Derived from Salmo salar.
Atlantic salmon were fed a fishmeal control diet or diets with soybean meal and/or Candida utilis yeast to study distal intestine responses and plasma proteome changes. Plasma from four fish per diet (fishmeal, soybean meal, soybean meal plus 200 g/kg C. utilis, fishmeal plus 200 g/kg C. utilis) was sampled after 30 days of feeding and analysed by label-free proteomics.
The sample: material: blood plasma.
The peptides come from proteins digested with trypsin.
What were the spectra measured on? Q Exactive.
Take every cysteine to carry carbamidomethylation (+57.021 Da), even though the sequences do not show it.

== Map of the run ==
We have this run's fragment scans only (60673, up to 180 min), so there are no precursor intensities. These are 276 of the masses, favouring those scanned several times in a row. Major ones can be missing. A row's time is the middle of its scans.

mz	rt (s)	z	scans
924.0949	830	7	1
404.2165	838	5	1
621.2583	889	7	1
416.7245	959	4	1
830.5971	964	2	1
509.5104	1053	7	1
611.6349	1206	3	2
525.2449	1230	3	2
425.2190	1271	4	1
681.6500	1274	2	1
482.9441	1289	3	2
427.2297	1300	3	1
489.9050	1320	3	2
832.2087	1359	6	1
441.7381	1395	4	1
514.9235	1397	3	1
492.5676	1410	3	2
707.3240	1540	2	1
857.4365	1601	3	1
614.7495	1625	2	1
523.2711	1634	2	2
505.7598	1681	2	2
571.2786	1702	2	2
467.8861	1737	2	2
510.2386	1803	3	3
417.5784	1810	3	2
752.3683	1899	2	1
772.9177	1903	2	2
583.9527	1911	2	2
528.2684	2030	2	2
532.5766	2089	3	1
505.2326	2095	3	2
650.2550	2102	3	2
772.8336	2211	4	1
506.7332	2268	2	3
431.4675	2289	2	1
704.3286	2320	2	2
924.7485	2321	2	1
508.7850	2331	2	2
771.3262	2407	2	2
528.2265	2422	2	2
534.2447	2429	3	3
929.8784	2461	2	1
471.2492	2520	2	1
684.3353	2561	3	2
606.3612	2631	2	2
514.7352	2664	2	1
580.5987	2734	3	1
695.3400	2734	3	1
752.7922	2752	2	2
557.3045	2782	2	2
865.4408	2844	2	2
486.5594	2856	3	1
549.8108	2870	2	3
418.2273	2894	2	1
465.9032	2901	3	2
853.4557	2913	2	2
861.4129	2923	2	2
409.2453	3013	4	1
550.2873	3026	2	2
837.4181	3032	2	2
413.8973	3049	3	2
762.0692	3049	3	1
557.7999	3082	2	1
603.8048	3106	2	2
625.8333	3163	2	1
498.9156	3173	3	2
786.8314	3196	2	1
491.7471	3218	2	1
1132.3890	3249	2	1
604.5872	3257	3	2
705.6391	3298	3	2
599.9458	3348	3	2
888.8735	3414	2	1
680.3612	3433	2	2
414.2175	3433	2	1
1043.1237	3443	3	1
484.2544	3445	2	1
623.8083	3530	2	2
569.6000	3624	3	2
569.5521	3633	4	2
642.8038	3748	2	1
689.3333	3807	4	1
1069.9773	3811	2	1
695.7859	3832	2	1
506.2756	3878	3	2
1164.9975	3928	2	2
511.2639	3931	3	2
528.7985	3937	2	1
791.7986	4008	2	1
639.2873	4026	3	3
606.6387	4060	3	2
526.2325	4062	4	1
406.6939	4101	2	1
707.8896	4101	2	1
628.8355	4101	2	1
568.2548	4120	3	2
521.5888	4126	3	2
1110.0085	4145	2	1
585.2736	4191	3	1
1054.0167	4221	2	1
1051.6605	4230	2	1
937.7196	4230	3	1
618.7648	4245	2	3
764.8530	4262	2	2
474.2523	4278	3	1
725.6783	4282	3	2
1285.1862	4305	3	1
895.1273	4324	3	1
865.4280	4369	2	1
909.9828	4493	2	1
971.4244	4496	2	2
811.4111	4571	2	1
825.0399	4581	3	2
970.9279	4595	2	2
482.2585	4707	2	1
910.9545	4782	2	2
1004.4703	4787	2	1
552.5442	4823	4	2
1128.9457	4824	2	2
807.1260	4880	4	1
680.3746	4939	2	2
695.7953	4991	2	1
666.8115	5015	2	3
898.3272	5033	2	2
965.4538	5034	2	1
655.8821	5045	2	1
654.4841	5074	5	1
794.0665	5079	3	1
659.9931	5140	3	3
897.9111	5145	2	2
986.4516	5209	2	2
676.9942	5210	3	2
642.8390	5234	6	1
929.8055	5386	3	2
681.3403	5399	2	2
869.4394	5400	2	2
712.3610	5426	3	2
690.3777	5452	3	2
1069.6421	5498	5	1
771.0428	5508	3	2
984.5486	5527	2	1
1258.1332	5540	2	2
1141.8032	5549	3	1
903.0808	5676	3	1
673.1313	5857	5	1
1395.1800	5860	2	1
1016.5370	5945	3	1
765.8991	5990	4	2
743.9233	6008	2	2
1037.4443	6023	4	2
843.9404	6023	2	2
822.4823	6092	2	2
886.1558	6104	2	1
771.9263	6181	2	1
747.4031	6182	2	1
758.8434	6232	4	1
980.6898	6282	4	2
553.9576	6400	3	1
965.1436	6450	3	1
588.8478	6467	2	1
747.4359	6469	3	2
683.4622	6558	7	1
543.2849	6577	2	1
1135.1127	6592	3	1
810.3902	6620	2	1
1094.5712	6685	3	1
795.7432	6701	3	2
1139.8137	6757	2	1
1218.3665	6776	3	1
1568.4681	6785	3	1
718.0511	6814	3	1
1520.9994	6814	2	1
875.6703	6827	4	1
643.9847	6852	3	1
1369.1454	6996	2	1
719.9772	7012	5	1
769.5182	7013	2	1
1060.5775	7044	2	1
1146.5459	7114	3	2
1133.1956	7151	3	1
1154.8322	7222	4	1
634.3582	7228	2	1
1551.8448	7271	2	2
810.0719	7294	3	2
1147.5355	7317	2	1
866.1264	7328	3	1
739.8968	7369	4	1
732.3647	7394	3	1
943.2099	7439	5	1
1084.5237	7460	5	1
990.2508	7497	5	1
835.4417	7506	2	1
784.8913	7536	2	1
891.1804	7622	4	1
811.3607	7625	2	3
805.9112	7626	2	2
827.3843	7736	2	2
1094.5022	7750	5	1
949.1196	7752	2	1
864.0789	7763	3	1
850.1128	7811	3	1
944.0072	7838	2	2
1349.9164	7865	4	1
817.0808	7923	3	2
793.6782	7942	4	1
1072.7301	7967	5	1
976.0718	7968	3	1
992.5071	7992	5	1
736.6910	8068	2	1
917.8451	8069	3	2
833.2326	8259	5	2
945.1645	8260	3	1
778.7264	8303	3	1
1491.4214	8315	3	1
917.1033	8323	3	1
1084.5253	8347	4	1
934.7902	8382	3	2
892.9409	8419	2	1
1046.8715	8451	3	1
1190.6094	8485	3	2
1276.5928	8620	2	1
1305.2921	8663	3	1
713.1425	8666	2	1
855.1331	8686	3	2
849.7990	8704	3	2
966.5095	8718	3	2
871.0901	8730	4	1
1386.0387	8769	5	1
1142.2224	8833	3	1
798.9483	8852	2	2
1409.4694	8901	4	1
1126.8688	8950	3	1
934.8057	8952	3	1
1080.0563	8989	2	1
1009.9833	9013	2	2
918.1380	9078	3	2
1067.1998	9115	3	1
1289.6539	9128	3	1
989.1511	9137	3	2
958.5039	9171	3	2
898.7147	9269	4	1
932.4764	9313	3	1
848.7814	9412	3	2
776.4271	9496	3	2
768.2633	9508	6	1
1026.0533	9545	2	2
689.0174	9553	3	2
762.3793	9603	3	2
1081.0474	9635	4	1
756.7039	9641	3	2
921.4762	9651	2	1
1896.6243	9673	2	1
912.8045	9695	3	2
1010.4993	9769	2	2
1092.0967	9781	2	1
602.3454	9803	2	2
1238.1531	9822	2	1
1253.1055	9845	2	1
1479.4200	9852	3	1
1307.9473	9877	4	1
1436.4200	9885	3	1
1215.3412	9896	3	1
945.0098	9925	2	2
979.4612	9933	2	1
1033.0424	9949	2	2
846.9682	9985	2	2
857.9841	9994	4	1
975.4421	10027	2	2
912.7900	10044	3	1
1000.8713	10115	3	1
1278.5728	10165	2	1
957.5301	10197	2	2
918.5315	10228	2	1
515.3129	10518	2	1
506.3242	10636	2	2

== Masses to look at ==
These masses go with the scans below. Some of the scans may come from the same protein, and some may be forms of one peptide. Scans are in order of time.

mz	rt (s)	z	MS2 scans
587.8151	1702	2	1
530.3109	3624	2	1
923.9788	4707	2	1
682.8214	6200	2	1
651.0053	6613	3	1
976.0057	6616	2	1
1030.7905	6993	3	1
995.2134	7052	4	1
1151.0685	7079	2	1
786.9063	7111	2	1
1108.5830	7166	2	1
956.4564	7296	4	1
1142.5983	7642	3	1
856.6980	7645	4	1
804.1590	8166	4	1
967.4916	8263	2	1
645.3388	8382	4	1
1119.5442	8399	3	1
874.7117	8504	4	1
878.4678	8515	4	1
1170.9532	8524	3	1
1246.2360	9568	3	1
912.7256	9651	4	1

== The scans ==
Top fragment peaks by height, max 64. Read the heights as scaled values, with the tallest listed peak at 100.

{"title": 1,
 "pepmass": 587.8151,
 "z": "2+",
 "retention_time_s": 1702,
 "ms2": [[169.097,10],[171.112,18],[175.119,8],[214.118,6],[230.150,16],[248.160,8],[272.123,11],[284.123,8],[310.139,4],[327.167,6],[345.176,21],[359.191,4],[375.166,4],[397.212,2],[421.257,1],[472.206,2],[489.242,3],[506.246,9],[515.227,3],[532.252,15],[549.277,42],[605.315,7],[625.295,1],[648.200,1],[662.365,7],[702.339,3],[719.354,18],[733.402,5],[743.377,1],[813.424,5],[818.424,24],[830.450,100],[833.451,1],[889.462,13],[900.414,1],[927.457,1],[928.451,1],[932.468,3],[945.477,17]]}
Explained peaks: 830.450 = y(7), 549.277 = y(4), 345.176 = b(3), 945.477 = y(8), 230.150 = b(2), 532.252 = y(4)-NH3, 169.097 = PA internal, 175.119 = y(1), 284.123 = DPA internal, 662.365 = y(5), 327.167 = b(3)-H2O, 733.402 = y(6), 813.424 = y(7)-NH3, 375.166 = PYN internal, 928.451 = y(8)-NH3
Shortlist:
1) TKDPAIPYNR: near certain
Protein: a variant or close relative of Complement C3 (LOC106595495, A0A1S3QRL5)

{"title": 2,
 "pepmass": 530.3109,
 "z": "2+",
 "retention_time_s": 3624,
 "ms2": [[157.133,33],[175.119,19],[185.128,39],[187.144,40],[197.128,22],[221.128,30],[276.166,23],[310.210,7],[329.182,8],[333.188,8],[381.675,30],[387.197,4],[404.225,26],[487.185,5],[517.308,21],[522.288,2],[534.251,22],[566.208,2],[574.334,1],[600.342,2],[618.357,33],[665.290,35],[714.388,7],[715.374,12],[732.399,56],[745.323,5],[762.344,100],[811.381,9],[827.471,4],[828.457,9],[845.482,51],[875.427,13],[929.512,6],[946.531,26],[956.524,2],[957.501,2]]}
Explained peaks: 732.399 = y(7), 845.482 = y(8), 187.144 = a(2), 618.357 = y(6), 946.531 = y(9), 404.225 = y(4), 197.128 = b(2)-H2O, 517.308 = y(5), 175.119 = y(1), 715.374 = y(7)-NH3, 828.457 = y(8)-NH3, 329.182 = TLN internal, 333.188 = y(3), 310.210 = b(3)-H2O, 714.388 = y(7)-H2O, 929.512 = y(9)-NH3, 827.471 = y(8)-H2O, 387.197 = y(4)-NH3, 600.342 = y(6)-H2O
Shortlist:
1) ITLNTLASAR: near certain
Protein: a variant or close relative of Complement C3 (LOC106595495, A0A1S3QRL5)
Likely co-fragmented peptide: ALLPMEETR (2+), giving 185.128 = b(2), 276.166 = y(2), 534.251 = y(4), 665.290 = y(5), 762.344 = y(6), 875.427 = y(7)

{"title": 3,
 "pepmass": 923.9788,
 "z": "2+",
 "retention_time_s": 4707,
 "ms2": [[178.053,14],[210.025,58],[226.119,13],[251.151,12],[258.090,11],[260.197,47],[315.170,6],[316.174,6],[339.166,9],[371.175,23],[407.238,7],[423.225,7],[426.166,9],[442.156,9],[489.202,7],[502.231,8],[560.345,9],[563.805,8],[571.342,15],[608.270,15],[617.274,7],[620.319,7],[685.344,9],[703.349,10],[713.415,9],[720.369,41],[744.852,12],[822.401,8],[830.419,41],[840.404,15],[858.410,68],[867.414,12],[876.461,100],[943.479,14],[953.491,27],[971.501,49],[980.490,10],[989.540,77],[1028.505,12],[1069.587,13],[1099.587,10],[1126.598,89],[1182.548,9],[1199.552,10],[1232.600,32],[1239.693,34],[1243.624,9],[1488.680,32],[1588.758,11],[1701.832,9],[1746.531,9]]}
Explained peaks: 876.461 = y(8), 1126.598 = y(10), 989.540 = y(9), 858.410 = b(8), 971.501 = b(9), 260.197 = y(2), 720.369 = y(6), 830.419 = a(8), 1239.693 = y(11), 1488.680 = b(14), 953.491 = b(9)-H2O, 608.270 = b(6), 840.404 = b(8)-H2O, 1028.505 = b(10), 251.151 = LH internal, 744.852 = b(14)^2+, 703.349 = b(7)-H2O, 560.345 = y(5), 563.805 = y(10)^2+, 407.238 = HIGV internal
Shortlist:
1) TSTGNFLHIGVCSNVLK: near certain
Protein: a variant or close relative of Complement C3 (LOC106595495, A0A1S3QRL5)

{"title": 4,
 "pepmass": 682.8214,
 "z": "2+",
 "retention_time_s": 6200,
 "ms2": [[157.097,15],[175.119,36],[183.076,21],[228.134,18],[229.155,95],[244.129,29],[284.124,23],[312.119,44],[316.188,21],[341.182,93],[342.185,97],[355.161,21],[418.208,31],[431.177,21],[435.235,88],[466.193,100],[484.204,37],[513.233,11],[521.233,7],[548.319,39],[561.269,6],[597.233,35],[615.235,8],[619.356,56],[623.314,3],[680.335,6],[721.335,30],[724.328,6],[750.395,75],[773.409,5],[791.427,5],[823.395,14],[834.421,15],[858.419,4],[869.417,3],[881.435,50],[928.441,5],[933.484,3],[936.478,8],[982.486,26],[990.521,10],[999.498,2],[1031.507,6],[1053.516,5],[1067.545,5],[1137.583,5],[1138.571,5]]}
Explained peaks: 466.193 = b(5)-H2O, 435.235 = y(3), 750.395 = y(6), 619.356 = y(5), 881.435 = y(7), 312.119 = b(3), 548.319 = y(4), 484.204 = b(5), 175.119 = y(1), 597.233 = b(6)-H2O, 418.208 = y(3)-NH3, 982.486 = y(8), 284.124 = a(3), 183.076 = b(2), 1053.516 = y(9)
Shortlist:
1) [Gln->pyro-Glu]-QAEATMMALPYR: near certain
Protein: a variant or close relative of Complement C3 (LOC106595495, A0A1S3QRL5)

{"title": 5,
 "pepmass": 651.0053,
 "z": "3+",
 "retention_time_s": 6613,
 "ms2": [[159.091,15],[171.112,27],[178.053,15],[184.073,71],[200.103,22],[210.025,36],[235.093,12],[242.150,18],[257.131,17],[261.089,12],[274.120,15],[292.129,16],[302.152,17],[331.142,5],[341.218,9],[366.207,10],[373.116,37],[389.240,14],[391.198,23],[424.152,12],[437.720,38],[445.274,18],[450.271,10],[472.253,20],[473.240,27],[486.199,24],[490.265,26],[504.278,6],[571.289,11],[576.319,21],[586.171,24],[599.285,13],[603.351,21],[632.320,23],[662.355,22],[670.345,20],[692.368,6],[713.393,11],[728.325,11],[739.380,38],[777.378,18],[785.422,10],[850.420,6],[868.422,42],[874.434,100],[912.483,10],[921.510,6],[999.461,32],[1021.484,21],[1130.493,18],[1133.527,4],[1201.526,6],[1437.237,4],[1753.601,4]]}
Explained peaks: 874.434 = y(7), 437.720 = y(7)^2+, 373.116 = PDC internal, 473.240 = b(4)-NH3, 490.265 = b(4), 486.199 = PDCL internal, 391.198 = b(3), 662.355 = y(5), 603.351 = b(5), 472.253 = b(4)-H2O, 777.378 = y(6), 292.129 = b(2), 274.120 = b(2)-H2O, 389.240 = y(3), 599.285 = PDCLL internal, 728.325 = PDCLLE internal, 713.393 = b(6)-H2O, 785.422 = b(7)-NH3, 341.218 = VLQ internal
Shortlist:
1) QYVVLQAQFPDCLLEK: near certain
Protein: a variant or close relative of Complement C3 (LOC106595495, A0A1S3QRL5)

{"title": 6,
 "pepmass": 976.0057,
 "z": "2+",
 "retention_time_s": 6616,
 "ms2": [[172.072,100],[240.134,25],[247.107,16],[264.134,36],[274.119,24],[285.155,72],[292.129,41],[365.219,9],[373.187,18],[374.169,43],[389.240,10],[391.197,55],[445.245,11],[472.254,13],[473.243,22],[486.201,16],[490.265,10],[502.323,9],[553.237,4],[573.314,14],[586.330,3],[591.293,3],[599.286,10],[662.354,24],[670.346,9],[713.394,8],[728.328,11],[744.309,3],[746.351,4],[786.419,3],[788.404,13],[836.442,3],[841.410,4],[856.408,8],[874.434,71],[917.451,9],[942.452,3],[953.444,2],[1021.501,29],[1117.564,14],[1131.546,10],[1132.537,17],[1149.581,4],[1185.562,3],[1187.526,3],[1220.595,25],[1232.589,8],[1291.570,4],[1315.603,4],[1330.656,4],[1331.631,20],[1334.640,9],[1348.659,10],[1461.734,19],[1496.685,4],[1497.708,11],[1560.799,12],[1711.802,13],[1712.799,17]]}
The same neutral mass as scan 5, at another charge and at about the same time. Shared peaks include scan 5's b(2), b(3), b(4), y(3), y(5) and y(7).
Explained peaks: 874.434 = y(7), 391.197 = b(3), 374.169 = b(3)-NH3, 292.129 = b(2), 264.134 = a(2), 1021.501 = y(8), 1220.595 = y(10), 662.354 = y(5), 274.119 = b(2)-H2O, 473.243 = b(4)-NH3, 1331.631 = y(11)-NH3, 1461.734 = y(12), 373.187 = b(3)-H2O, 1132.537 = y(9)-NH3, 486.201 = PDCL internal, 472.254 = b(4)-H2O, 1560.799 = y(13), 728.328 = PDCLLE internal, 599.286 = PDCLL internal, 490.265 = b(4), 1348.659 = y(11), 1131.546 = y(9)-H2O, 389.240 = y(3), 502.323 = y(4), 713.394 = b(6)-H2O, 1330.656 = y(11)-H2O
Shortlist:
1) QYVVLQAQFPDCLLEK: near certain
Protein: a variant or close relative of Complement C3 (LOC106595495, A0A1S3QRL5)

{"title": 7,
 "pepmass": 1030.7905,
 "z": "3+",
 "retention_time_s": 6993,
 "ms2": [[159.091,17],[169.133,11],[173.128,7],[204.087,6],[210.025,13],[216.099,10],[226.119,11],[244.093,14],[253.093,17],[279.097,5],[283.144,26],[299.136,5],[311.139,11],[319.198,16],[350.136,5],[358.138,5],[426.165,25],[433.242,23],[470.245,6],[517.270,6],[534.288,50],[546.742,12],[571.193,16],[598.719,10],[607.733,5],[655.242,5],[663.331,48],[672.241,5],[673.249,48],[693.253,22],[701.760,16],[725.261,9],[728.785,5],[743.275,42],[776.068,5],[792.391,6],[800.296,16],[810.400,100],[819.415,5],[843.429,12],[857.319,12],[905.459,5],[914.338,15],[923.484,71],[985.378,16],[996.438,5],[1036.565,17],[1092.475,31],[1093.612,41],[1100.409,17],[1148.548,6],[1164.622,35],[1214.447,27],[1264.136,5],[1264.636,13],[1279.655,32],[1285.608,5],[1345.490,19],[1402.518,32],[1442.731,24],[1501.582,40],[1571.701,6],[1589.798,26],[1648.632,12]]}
Explained peaks: 810.400 = y(7), 923.484 = y(8), 534.288 = y(5), 663.331 = y(6), 673.249 = b(14)^2+, 743.275 = b(7), 1501.582 = b(16), 1164.622 = y(11), 1402.518 = b(15), 1279.655 = y(12), 1214.447 = b(13), 283.144 = FY-CO internal, 1589.798 = y(14), 426.165 = FYD internal, 1442.731 = y(13), 433.242 = y(4), 693.253 = b(15)-NH3^2+, 1345.490 = b(14), 1036.565 = y(9), 253.093 = b(2), 1100.409 = b(12), 800.296 = b(8), 985.378 = b(11), 571.193 = b(5), 701.760 = b(15)^2+, 319.198 = y(3), 914.338 = b(10), 244.093 = GAD internal, 857.319 = b(9), 1648.632 = b(17), 311.139 = FY internal, 216.099 = TN internal, 598.719 = b(13)-H2O^2+, 725.261 = b(7)-H2O, 792.391 = y(7)-H2O, 672.241 = b(6), 350.136 = YDA internal, 358.138 = GADN internal, 279.097 = YD internal, 607.733 = b(13)^2+
Shortlist:
1) HDTGCTAGGGADNMGVFYDAGLLFETNTAK: near certain
Protein: a variant or close relative of Complement C3 (LOC106595495, A0A1S3QRL5)

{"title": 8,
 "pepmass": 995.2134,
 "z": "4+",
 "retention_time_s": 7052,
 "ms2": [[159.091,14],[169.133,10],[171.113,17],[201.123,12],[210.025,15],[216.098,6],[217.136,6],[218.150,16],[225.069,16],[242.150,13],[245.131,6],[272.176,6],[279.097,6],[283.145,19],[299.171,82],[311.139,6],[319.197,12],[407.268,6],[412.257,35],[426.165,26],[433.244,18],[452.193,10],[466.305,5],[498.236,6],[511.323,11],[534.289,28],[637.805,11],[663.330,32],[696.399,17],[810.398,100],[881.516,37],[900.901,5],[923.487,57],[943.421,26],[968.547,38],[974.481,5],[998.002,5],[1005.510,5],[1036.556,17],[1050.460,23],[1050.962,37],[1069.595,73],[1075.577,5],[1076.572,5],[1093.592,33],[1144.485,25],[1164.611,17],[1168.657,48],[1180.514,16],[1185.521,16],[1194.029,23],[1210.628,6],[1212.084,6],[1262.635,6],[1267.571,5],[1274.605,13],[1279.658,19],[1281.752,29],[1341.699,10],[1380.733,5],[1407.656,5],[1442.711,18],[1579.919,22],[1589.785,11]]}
Explained peaks: 810.398 = y(7), 923.487 = y(8), 1050.962 = b(20)^2+ iso1, 1093.592 = y(10), 663.330 = y(6), 534.289 = y(5), 426.165 = FYD internal, 1144.485 = b(22)^2+, 1050.460 = b(20)^2+, 1194.029 = b(23)^2+, 283.145 = FY-CO internal, 1279.658 = y(12), 1442.711 = y(13), 433.244 = y(4), 1164.611 = y(11), 1036.556 = y(9), 171.113 = GL internal, 1185.521 = b(23)-NH3^2+, 218.150 = y(2), 159.091 = immonium W, 242.150 = AGL internal, 319.197 = y(3), 201.123 = y(2)-NH3, 1589.785 = y(14), 1262.635 = y(12)-NH3, 216.098 = TN internal, 311.139 = FY internal, 272.176 = a(2), 279.097 = YD internal, 498.236 = b(4)-H2O, 1076.572 = y(10)-NH3, 1267.571 = b(24)^2+, 1075.577 = y(10)-H2O, 1005.510 = b(8)-H2O
Shortlist:
1) IWDTIEKHDTGCTAGGGADNMGVFYDAGLLFETNTAK isolated at M+2: very likely
Protein: a variant or close relative of Complement C3 (LOC106595495, A0A1S3QRL5)

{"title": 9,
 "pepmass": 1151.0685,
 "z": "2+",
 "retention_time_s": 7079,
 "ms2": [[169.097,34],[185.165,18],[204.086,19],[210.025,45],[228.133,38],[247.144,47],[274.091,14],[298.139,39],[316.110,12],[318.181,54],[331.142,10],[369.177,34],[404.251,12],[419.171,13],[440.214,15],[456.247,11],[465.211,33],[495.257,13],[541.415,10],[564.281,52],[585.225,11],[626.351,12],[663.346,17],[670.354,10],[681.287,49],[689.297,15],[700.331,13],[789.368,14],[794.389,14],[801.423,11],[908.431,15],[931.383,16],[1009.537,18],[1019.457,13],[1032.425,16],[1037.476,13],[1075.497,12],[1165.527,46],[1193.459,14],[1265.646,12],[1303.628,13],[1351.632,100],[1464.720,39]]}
Explained peaks: 1351.632 = y(12), 318.181 = b(3), 564.281 = y(5), 247.144 = b(2), 1165.527 = y(10), 1464.720 = y(13), 228.133 = VQ internal, 663.346 = y(6), 908.431 = y(8), 794.389 = y(7), 1037.476 = y(9), 1019.457 = y(9)-H2O, 404.251 = y(4)
Shortlist:
1) VFAMSSTLISVQENMVCSAVK: near certain
Protein: a variant or close relative of Complement C3 (LOC106595495, A0A1S3QRL5)

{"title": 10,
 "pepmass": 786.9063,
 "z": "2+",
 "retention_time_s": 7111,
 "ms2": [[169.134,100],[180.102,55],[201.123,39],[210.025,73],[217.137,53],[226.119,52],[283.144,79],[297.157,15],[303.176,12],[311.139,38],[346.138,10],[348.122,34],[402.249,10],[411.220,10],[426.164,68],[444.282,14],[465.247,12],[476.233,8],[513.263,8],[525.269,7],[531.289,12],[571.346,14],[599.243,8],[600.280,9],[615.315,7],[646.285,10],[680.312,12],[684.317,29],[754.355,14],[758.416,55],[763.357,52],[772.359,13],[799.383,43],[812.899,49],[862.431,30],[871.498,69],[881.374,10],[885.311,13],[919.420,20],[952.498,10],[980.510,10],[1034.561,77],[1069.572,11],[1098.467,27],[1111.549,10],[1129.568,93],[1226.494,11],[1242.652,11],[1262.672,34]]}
Explained peaks: 283.144 = a(2), 1034.561 = y(9), 871.498 = y(8), 426.164 = b(3), 758.416 = y(7), 311.139 = b(2), 1262.672 = y(11), 531.289 = y(5), 303.176 = y(3), 402.249 = y(4)
Shortlist:
1) YFDLYINLEVAGR: near certain
Protein: a variant or close relative of Complement C3 (LOC106595495, A0A1S3QRL5)

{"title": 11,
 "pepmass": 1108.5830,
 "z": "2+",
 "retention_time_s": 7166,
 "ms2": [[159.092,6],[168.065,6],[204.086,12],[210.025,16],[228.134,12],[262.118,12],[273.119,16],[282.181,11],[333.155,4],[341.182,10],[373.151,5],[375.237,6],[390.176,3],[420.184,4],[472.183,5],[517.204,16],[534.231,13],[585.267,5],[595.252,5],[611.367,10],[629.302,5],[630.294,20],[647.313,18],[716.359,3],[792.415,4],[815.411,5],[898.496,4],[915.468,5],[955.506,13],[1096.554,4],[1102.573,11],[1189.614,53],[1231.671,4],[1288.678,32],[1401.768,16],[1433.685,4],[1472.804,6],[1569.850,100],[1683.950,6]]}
Explained peaks: 1569.850 = y(14), 1189.614 = y(10), 1288.678 = y(11), 630.294 = b(6)-NH3, 647.313 = b(6), 1401.768 = y(12), 517.204 = b(5)-NH3, 273.119 = b(3), 955.506 = y(8), 534.231 = b(5), 228.134 = NL internal, 262.118 = FN internal, 1102.573 = y(9), 282.181 = LPA internal, 611.367 = y(5), 1472.804 = y(13), 375.237 = y(3), 159.092 = immonium W, 815.411 = b(8), 629.302 = b(6)-H2O, 333.155 = GQF internal, 420.184 = b(4), 898.496 = y(7), 390.176 = QFN internal
Shortlist:
1) SGQFNLPAIVSFGTWHVVTR: near certain
Protein: a variant or close relative of Complement C3 (LOC106595495, A0A1S3QRL5)

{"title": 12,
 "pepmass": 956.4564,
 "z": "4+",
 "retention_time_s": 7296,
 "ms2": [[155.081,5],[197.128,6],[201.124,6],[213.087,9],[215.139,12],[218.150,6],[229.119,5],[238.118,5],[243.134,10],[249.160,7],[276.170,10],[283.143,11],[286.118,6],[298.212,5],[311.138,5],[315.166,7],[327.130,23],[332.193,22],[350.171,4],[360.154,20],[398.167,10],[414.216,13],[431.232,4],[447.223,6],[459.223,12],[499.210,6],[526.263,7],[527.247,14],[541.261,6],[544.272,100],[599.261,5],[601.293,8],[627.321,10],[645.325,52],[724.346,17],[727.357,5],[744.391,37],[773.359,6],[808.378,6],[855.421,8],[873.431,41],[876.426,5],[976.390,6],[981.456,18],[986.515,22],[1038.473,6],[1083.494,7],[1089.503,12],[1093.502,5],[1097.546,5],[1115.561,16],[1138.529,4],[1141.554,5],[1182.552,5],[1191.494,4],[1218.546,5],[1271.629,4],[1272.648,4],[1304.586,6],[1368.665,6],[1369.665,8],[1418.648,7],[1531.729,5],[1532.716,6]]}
Explained peaks: 544.272 = y(5), 645.325 = y(6), 873.431 = b(15)^2+, 744.391 = y(7), 327.130 = NPD internal, 332.193 = y(3), 360.154 = PFD internal, 724.346 = b(6), 527.247 = y(5)-NH3, 414.216 = KPGM internal, 215.139 = IT internal, 459.223 = PFDV internal, 283.143 = a(2), 398.167 = PDNA internal, 276.170 = FK internal, 213.087 = PD internal, 1369.665 = b(12) iso1, 1083.494 = b(9), 526.263 = y(5)-H2O, 315.166 = y(3)-NH3, 1368.665 = b(12), 1532.716 = y(15)-H2O, 447.223 = y(4), 201.124 = y(2)-NH3, 197.128 = IT-H2O internal, 218.150 = y(2), 1531.729 = b(13), 155.081 = PG internal, 1182.552 = b(10), 1093.502 = b(19)^2+, 229.119 = ID internal, 727.357 = y(7)-NH3, 311.138 = b(2), 350.171 = SVY internal
Shortlist:
1) YFKPGMPFDVSVYITNPDNSP[Oxidation]ASGVEIDVTPDNAK, carrying a sodium ion in place of a proton (+21.982 Da) at an undetermined site: long shot
2) YFKPGMPFDVSVYITNP[Oxidation]DNSPASGVEIDVTPDNAK and a sodium ion in place of a proton (+21.982 Da), position not fixed by the fragments: long shot
Same sequence; the site is what is uncertain.
Protein: a variant or close relative of Complement C3 (LOC106595495, A0A1S3QRL5), if the peptide is right

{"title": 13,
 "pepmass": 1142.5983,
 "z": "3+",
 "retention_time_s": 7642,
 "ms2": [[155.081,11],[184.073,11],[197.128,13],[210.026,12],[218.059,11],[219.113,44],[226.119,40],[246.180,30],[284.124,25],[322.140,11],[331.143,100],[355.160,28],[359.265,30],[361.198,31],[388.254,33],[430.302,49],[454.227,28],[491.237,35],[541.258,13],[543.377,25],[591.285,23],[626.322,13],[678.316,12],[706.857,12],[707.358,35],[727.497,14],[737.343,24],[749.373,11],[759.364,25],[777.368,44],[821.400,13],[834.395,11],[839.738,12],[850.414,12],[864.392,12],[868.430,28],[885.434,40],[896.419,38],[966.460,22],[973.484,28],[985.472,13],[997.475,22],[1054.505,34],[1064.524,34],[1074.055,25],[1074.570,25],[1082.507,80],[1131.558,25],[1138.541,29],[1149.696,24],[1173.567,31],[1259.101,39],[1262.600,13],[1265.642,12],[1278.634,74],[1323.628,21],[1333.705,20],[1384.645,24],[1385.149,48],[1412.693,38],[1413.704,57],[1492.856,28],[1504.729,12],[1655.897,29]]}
Explained peaks: 1082.507 = b(9), 1278.634 = b(11), 430.302 = y(4), 1385.149 = b(25)^2+ iso1, 219.113 = b(2), 777.368 = PQLDHW internal, 226.119 = PAG internal, 1259.101 = b(23)-NH3^2+, 896.419 = b(8), 491.237 = PAGHQ internal, 1054.505 = a(9), 1064.524 = b(19)-H2O^2+, 1173.567 = b(21)^2+, 359.265 = y(3), 246.180 = y(2), 1655.897 = y(15), 454.227 = PQLD internal, 868.430 = a(8), 1492.856 = y(14), 543.377 = y(5), 759.364 = b(7), 1384.645 = b(25)^2+, 1149.696 = y(11), 591.285 = PQLDH internal, 966.460 = b(17)^2+, 727.497 = y(7), 626.322 = b(6)-H2O, 322.140 = SYA internal
Shortlist:
1) FASPQLDHWPVPAGHQYTLEATSYALLALVK isolated at M+2: very likely
2) FASPQLDHWPVPAGHQ[Deamidated]YTLEATSYALLALVK isolated at M+1: long shot
The extra dalton could be deamidation or an isotope peak.
Protein: a variant or close relative of Complement C3 (LOC106595495, A0A1S3QRL5)

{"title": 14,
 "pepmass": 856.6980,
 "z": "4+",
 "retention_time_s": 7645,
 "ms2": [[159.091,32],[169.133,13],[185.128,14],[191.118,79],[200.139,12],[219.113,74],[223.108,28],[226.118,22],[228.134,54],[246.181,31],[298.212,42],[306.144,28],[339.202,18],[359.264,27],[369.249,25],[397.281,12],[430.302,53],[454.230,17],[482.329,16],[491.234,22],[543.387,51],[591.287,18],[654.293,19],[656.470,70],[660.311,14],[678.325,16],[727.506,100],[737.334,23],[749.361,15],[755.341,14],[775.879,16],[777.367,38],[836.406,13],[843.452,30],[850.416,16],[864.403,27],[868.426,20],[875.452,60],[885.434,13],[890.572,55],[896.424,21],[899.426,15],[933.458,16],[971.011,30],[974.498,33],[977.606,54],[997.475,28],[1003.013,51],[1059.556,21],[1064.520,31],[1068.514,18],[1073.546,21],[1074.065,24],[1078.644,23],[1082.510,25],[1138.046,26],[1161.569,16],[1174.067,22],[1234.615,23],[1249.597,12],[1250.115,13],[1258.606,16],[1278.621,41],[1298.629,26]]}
Explained peaks: 727.506 = y(7), 191.118 = a(2), 219.113 = b(2), 656.470 = y(6), 890.572 = y(8), 977.606 = y(9), 430.302 = y(4), 543.387 = y(5), 298.212 = ALL internal, 1278.621 = b(11), 777.367 = PQLDHW internal, 159.091 = immonium W, 246.181 = y(2), 1064.520 = b(19)-H2O^2+, 843.452 = y(23)^3+, 306.144 = b(3), 359.264 = y(3), 1138.046 = b(20)^2+, 1082.510 = b(9), 369.249 = ALLA internal, 1078.644 = y(10), 226.118 = PQ internal, 491.234 = PAGHQ internal, 896.424 = b(8), 868.426 = a(8), 591.287 = PQLDH internal, 339.202 = PQL internal, 454.230 = PQLD internal, 678.325 = b(18)^3+, 1258.606 = b(23)-H2O^2+, 185.128 = AL internal, 397.281 = LALV internal
Shortlist:
1) FASPQLDHWPVPAGHQYTLEATSYALLALVK: near certain
Protein: a variant or close relative of Complement C3 (LOC106595495, A0A1S3QRL5)

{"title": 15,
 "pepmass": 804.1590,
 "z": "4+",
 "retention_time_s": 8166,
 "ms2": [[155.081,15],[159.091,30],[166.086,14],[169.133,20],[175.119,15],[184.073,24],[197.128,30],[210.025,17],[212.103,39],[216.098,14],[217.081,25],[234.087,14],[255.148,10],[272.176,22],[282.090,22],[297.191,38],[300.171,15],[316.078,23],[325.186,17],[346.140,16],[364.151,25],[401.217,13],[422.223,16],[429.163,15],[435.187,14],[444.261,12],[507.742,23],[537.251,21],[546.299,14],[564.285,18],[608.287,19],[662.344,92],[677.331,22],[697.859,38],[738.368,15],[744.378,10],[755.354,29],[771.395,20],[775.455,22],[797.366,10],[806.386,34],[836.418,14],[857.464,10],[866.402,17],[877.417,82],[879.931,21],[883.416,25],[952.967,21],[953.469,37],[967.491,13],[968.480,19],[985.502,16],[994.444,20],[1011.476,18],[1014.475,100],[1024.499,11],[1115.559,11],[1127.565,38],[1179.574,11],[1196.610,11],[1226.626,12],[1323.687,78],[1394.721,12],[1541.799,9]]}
Explained peaks: 1014.475 = y(9), 662.344 = y(12)^2+, 877.417 = y(8), 1323.687 = y(12), 212.103 = PGG internal, 1127.565 = y(10), 697.859 = y(13)^2+, 953.469 = y(17)^2+ iso1, 806.386 = y(7), 197.128 = PV internal, 159.091 = immonium W, 364.151 = FSE internal, 217.081 = SE internal, 507.742 = y(9)^2+, 272.176 = a(2), 677.331 = y(6), 952.967 = y(17)^2+, 771.395 = y(14)^2+, 169.133 = PV-CO internal, 968.480 = b(8)-NH3, 564.285 = y(10)^2+, 325.186 = PGGI internal, 346.140 = FSE-H2O internal, 985.502 = b(8), 300.171 = b(2), 175.119 = y(1), 155.081 = PG internal, 216.098 = NT internal, 546.299 = y(5), 435.187 = SEFA internal, 967.491 = b(8)-H2O, 401.217 = b(3), 1226.626 = y(11), 1394.721 = y(13), 1196.610 = b(11), 1179.574 = b(11)-NH3, 1541.799 = y(14)
Shortlist:
1) WLTLNTQQPGGIFSEFAPVIHAEMTGNVR: near certain
Protein: a variant or close relative of Complement C3 (LOC106595495, A0A1S3QRL5)

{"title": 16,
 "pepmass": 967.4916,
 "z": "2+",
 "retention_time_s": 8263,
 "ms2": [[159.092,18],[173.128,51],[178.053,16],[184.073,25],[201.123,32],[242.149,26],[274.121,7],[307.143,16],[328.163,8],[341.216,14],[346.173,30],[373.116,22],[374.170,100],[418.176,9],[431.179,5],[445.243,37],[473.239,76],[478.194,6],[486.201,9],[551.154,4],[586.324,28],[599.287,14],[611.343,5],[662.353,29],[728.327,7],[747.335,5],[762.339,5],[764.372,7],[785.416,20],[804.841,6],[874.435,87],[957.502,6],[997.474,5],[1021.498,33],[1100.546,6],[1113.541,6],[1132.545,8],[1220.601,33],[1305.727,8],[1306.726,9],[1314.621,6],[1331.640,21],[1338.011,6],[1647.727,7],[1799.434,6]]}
Relative to scan 5, the neutral mass is about 17.03 Da lighter. The peaks in common include that scan's y(5) and y(7). Shifted by that mass: scan 5's b(3) to 374.170, b(4) to 473.239, b(5) to 586.324.
Explained peaks: 374.170 = b(3), 874.435 = y(7), 473.239 = b(4), 445.243 = a(4), 1220.601 = y(10), 1021.498 = y(8), 346.173 = a(3), 662.353 = y(5), 586.324 = b(5), 242.149 = LQ internal, 373.116 = PDC internal, 1331.640 = y(11)-NH3, 785.416 = b(7), 341.216 = VLQ internal, 599.287 = PDCLL internal, 486.201 = PDCL internal, 328.163 = QAQ internal, 1132.545 = y(9)-NH3, 274.121 = CL internal, 728.327 = PDCLLE internal
Shortlist:
1) [Gln->pyro-Glu]-QYVVLQAQFPDCLLEK: near certain
Protein: a variant or close relative of Complement C3 (LOC106595495, A0A1S3QRL5)

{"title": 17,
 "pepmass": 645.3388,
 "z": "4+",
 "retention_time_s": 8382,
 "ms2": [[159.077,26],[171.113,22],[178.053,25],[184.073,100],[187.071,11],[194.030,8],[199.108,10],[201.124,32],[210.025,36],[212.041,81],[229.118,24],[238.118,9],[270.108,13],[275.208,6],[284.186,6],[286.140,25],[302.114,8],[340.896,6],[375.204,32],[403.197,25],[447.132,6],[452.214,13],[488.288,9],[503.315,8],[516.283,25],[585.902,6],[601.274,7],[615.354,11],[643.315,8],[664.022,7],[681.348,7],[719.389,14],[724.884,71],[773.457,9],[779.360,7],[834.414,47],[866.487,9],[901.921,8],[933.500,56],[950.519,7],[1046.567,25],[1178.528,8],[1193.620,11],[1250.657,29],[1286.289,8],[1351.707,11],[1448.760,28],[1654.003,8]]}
Explained peaks: 724.884 = y(13)^2+, 933.500 = y(8), 834.414 = y(7), 1250.657 = y(11), 1448.760 = y(13), 159.077 = a(2), 516.283 = PTGFI internal, 286.140 = DIG internal, 403.197 = PTGF internal, 1046.567 = y(9), 719.389 = y(6), 270.108 = b(3)-H2O, 1351.707 = y(12), 187.071 = b(2), 1193.620 = y(10), 866.487 = y(16)^2+, 503.315 = y(4), 601.274 = b(6)-H2O, 447.132 = DTDD internal, 275.208 = y(2)
Shortlist:
1) DATMSILDIGLPTGFIVDTDDLKK: near certain
Protein: a variant or close relative of Complement C3 (LOC106595495, A0A1S3QRL5)

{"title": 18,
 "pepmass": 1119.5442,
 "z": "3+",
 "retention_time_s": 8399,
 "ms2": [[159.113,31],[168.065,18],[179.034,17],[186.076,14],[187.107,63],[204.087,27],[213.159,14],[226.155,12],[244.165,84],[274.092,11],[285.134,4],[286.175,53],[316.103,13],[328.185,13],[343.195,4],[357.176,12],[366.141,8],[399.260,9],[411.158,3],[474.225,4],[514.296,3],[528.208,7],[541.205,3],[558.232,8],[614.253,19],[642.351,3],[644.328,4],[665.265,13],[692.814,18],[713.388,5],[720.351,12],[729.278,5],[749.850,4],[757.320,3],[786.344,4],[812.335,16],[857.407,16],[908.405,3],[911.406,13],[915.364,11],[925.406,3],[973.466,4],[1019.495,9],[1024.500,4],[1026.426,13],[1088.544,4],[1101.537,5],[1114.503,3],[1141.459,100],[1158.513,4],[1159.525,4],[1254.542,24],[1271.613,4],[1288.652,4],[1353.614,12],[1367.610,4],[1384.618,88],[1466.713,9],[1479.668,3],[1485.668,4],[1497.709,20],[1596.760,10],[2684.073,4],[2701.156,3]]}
Explained peaks: 1384.618 = y(11), 244.165 = y(2), 187.107 = b(2), 286.175 = b(3), 159.113 = a(2), 1497.709 = y(12), 692.814 = y(11)^2+, 812.335 = PEWDHF internal, 857.407 = y(7), 213.159 = VL internal, 665.265 = PEWDH internal, 328.185 = VLD internal, 226.155 = y(2)-H2O, 720.351 = y(6), 357.176 = LDQ internal, 1596.760 = y(13), 399.260 = b(4), 528.208 = PEWD internal, 713.388 = b(7), 1159.525 = y(9) iso1, 1088.544 = b(10), 1158.513 = y(9), 1367.610 = y(11)-NH3, 343.195 = TQL internal, 474.225 = y(4), 285.134 = HF internal, 642.351 = b(6), 514.296 = b(5), 1479.668 = y(25)^2+
Shortlist:
1) SVVLDQANNFQAMTQLVIPEWDHFVDDPK: near certain
Protein: a variant or close relative of Complement C3 (LOC106595495, A0A1S3QRL5)

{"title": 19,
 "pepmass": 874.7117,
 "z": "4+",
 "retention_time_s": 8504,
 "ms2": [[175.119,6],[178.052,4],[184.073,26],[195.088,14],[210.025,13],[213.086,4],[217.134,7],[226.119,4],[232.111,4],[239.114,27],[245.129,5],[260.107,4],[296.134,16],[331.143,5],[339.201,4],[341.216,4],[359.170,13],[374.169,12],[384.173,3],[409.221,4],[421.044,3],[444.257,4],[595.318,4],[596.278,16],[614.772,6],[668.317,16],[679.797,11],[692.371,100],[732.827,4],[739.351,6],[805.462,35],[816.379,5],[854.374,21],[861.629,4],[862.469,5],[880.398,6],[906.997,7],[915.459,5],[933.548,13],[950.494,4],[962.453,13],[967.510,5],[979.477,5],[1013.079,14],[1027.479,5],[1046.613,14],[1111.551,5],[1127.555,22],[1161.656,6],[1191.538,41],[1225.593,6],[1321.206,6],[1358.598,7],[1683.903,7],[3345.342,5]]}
Explained peaks: 692.371 = y(6), 805.462 = y(7), 239.114 = b(2), 854.374 = b(8), 668.317 = b(6), 296.134 = b(3), 195.088 = HG internal, 933.548 = y(8), 374.169 = PFE internal, 679.797 = b(12)^2+, 1683.903 = y(14), 217.134 = PF-CO internal, 1358.598 = b(12), 739.351 = b(7), 175.119 = y(1), 1161.656 = y(10), 1321.206 = y(22)^2+, 967.510 = b(25)^3+, 331.143 = GIC internal, 245.129 = PF internal, 213.086 = DP internal, 260.107 = CV internal, 595.318 = y(5), 409.221 = b(4), 232.111 = CV-CO internal
Shortlist:
1) THGICVADPFEMIVLKDFFIDLKLPYSAVR isolated at M+1: very likely
Protein: a variant or close relative of Complement C3 (LOC106595495, A0A1S3QRL5)

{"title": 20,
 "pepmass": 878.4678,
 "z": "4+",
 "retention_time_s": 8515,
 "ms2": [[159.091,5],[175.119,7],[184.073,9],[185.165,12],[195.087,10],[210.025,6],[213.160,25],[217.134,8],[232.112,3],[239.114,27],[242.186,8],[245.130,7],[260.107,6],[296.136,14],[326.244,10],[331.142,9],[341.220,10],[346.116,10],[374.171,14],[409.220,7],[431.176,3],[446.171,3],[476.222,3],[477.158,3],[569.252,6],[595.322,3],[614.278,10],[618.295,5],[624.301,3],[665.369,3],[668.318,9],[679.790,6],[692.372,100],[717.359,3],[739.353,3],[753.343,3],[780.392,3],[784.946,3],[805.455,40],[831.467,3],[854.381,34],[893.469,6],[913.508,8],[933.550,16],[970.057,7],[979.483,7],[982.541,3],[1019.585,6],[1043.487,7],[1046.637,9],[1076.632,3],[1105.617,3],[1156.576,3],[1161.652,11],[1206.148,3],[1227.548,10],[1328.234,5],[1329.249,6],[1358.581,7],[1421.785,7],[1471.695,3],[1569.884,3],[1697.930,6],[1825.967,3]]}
Explained peaks: 692.372 = y(6), 805.455 = y(7), 854.381 = b(8), 239.114 = b(2), 213.160 = IV internal, 933.550 = y(8), 374.171 = PFE internal, 296.136 = b(3), 185.165 = IV-CO internal, 1161.652 = y(10), 614.278 = b(11)^2+, 1227.548 = b(11), 326.244 = IVL internal, 195.087 = HG internal, 331.142 = GIC internal, 1046.637 = y(9), 668.318 = b(6), 242.186 = LK internal, 217.134 = PF-CO internal, 175.119 = y(1), 245.130 = PF internal, 409.220 = b(4), 260.107 = CV internal, 569.252 = b(5), 232.112 = CV-CO internal, 595.322 = y(5), 739.353 = b(7), 784.946 = y(13)^2+, 476.222 = b(9)^2+, 446.171 = CVAD internal
Shortlist:
1) THGICVADPFEM[Oxidation]IVLKDFFIDLKLPYSAVR: very likely
Protein: a variant or close relative of Complement C3 (LOC106595495, A0A1S3QRL5)

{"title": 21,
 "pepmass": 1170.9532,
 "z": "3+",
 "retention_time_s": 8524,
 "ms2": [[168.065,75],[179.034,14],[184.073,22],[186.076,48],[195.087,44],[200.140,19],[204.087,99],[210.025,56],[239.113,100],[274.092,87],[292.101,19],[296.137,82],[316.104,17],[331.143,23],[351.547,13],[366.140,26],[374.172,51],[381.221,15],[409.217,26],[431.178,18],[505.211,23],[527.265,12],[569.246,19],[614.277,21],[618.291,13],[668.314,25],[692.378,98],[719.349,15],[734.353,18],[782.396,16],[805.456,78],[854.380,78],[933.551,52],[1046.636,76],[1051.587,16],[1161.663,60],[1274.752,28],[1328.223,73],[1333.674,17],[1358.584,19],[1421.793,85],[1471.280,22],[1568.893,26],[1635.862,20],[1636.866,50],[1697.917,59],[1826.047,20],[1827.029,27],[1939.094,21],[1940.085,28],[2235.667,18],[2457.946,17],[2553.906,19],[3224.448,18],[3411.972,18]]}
Same neutral mass as scan 20, at another charge and at about the same time. The peaks in common include scan 20's b(6), b(8), b(11)^2+, y(6), y(7), y(8), y(9) and y(10).
Explained peaks: 239.113 = b(2), 692.378 = y(6), 1421.793 = y(12), 296.137 = b(3), 854.380 = b(8), 805.456 = y(7), 1046.636 = y(9), 1161.663 = y(10), 933.551 = y(8), 374.172 = PFE internal, 1636.866 = y(28)^2+, 195.087 = HG internal, 1274.752 = y(11), 1568.893 = y(13), 409.217 = b(4), 668.314 = b(6), 331.143 = GIC internal, 614.277 = b(11)^2+, 569.246 = b(5), 381.221 = a(4)
Shortlist:
1) THGICVADPFEM[Oxidation]IVLKDFFIDLKLPYSAVR: very likely
Protein: a variant or close relative of Complement C3 (LOC106595495, A0A1S3QRL5)

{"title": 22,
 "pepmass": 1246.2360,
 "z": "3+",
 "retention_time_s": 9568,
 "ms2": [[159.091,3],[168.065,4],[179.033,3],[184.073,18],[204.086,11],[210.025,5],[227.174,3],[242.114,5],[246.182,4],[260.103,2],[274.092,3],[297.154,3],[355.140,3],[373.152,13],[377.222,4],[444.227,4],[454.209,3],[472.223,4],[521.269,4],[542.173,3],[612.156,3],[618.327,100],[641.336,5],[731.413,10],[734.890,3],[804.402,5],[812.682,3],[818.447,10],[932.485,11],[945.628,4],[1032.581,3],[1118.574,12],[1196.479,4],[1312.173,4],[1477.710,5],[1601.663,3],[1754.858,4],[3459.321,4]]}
Explained peaks: 618.327 = y(6), 373.152 = PGSM internal, 1118.574 = y(11), 932.485 = y(9), 731.413 = y(7), 818.447 = y(8), 1477.710 = y(14), 242.114 = PGS internal, 444.227 = IAMQ internal, 246.182 = y(2), 521.269 = y(5), 472.223 = PGSMV internal, 377.222 = y(3), 1196.479 = b(12), 227.174 = LI internal, 260.103 = MQ internal
Shortlist:
1) GSDNDASMTAFVLIAMQEASSMCAQSVNSLPGSMVK isolated at M+2: very likely
Protein: a variant or close relative of Complement C3 (LOC106595495, A0A1S3QRL5)

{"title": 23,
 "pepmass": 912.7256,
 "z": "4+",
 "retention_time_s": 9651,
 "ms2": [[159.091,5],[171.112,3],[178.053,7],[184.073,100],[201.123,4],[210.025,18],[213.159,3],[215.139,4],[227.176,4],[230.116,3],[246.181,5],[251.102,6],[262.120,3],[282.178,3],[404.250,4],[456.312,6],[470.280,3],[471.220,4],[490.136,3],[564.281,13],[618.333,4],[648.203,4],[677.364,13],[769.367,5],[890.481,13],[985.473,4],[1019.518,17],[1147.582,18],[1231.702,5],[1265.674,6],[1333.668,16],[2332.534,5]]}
Explained peaks: 1147.582 = y(10), 1019.518 = y(9), 1333.668 = y(12), 677.364 = y(6), 890.481 = y(8), 564.281 = y(5), 159.091 = immonium W, 246.181 = y(2), 404.250 = y(4), 471.220 = VQEN internal
Shortlist:
1) QSSTWLTAYVVKVFAMSSTLISVQENVLCSAVK isolated at M+1: likely
2) Q[Deamidated]SSTWLTAYVVKVFAMSSTLISVQENVLCSAVK: long shot
The extra dalton could be deamidation or an isotope peak.
Protein: a variant or close relative of Complement C3 (LOC106595495, A0A1S3QRL5)

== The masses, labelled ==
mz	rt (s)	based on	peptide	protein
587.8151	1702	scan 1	TKDPAIPYNR	a variant or close relative of Complement C3 (A0A1S3QRL5)
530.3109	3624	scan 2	ITLNTLASAR	a variant or close relative of Complement C3 (A0A1S3QRL5)
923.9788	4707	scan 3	TSTGNFLHIGVCSNVLK	a variant or close relative of Complement C3 (A0A1S3QRL5)
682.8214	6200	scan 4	[Gln->pyro-Glu]-QAEATMMALPYR	a variant or close relative of Complement C3 (A0A1S3QRL5)
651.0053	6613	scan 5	QYVVLQAQFPDCLLEK	a variant or close relative of Complement C3 (A0A1S3QRL5)
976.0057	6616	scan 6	QYVVLQAQFPDCLLEK	a variant or close relative of Complement C3 (A0A1S3QRL5)
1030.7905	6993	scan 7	HDTGCTAGGGADNMGVFYDAGLLFETNTAK	a variant or close relative of Complement C3 (A0A1S3QRL5)
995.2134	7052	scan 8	IWDTIEKHDTGCTAGGGADNMGVFYDAGLLFETNTAK isolated at M+2	a variant or close relative of Complement C3 (A0A1S3QRL5)
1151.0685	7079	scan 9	VFAMSSTLISVQENMVCSAVK	a variant or close relative of Complement C3 (A0A1S3QRL5)
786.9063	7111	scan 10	YFDLYINLEVAGR	a variant or close relative of Complement C3 (A0A1S3QRL5)
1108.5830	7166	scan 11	SGQFNLPAIVSFGTWHVVTR	a variant or close relative of Complement C3 (A0A1S3QRL5)
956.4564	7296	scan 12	YFKPGMPFDVSVYITNPDNSP[Oxidation]ASGVEIDVTPDNAK plus a sodium ion in place of a proton (+21.982 Da), site not determined (only a guess)	a variant or close relative of Complement C3 (A0A1S3QRL5), if the peptide is right
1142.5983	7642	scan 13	FASPQLDHWPVPAGHQYTLEATSYALLALVK isolated at M+2	a variant or close relative of Complement C3 (A0A1S3QRL5)
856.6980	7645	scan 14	FASPQLDHWPVPAGHQYTLEATSYALLALVK	a variant or close relative of Complement C3 (A0A1S3QRL5)
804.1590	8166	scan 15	WLTLNTQQPGGIFSEFAPVIHAEMTGNVR	a variant or close relative of Complement C3 (A0A1S3QRL5)
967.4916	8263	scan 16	[Gln->pyro-Glu]-QYVVLQAQFPDCLLEK	a variant or close relative of Complement C3 (A0A1S3QRL5)
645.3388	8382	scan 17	DATMSILDIGLPTGFIVDTDDLKK	a variant or close relative of Complement C3 (A0A1S3QRL5)
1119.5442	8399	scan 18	SVVLDQANNFQAMTQLVIPEWDHFVDDPK	a variant or close relative of Complement C3 (A0A1S3QRL5)
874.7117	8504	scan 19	THGICVADPFEMIVLKDFFIDLKLPYSAVR isolated at M+1	a variant or close relative of Complement C3 (A0A1S3QRL5)
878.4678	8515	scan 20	THGICVADPFEM[Oxidation]IVLKDFFIDLKLPYSAVR	a variant or close relative of Complement C3 (A0A1S3QRL5)
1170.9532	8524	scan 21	THGICVADPFEM[Oxidation]IVLKDFFIDLKLPYSAVR	a variant or close relative of Complement C3 (A0A1S3QRL5)
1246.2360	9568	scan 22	GSDNDASMTAFVLIAMQEASSMCAQSVNSLPGSMVK isolated at M+2	a variant or close relative of Complement C3 (A0A1S3QRL5)
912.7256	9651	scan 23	QSSTWLTAYVVKVFAMSSTLISVQENVLCSAVK isolated at M+1 (uncertain)	a variant or close relative of Complement C3 (A0A1S3QRL5)

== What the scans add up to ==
- Scans 1, 2, 3, 4, 5, 6, 7, 8, 9, 10, 11, 13, 14, 15, 16, 17, 18, 19, 20, 21, 22 and 23: 17 peptides of Complement C3 (LOC106595495, A0A1S3QRL5) or of its close relatives. Scan 12 may belong here too.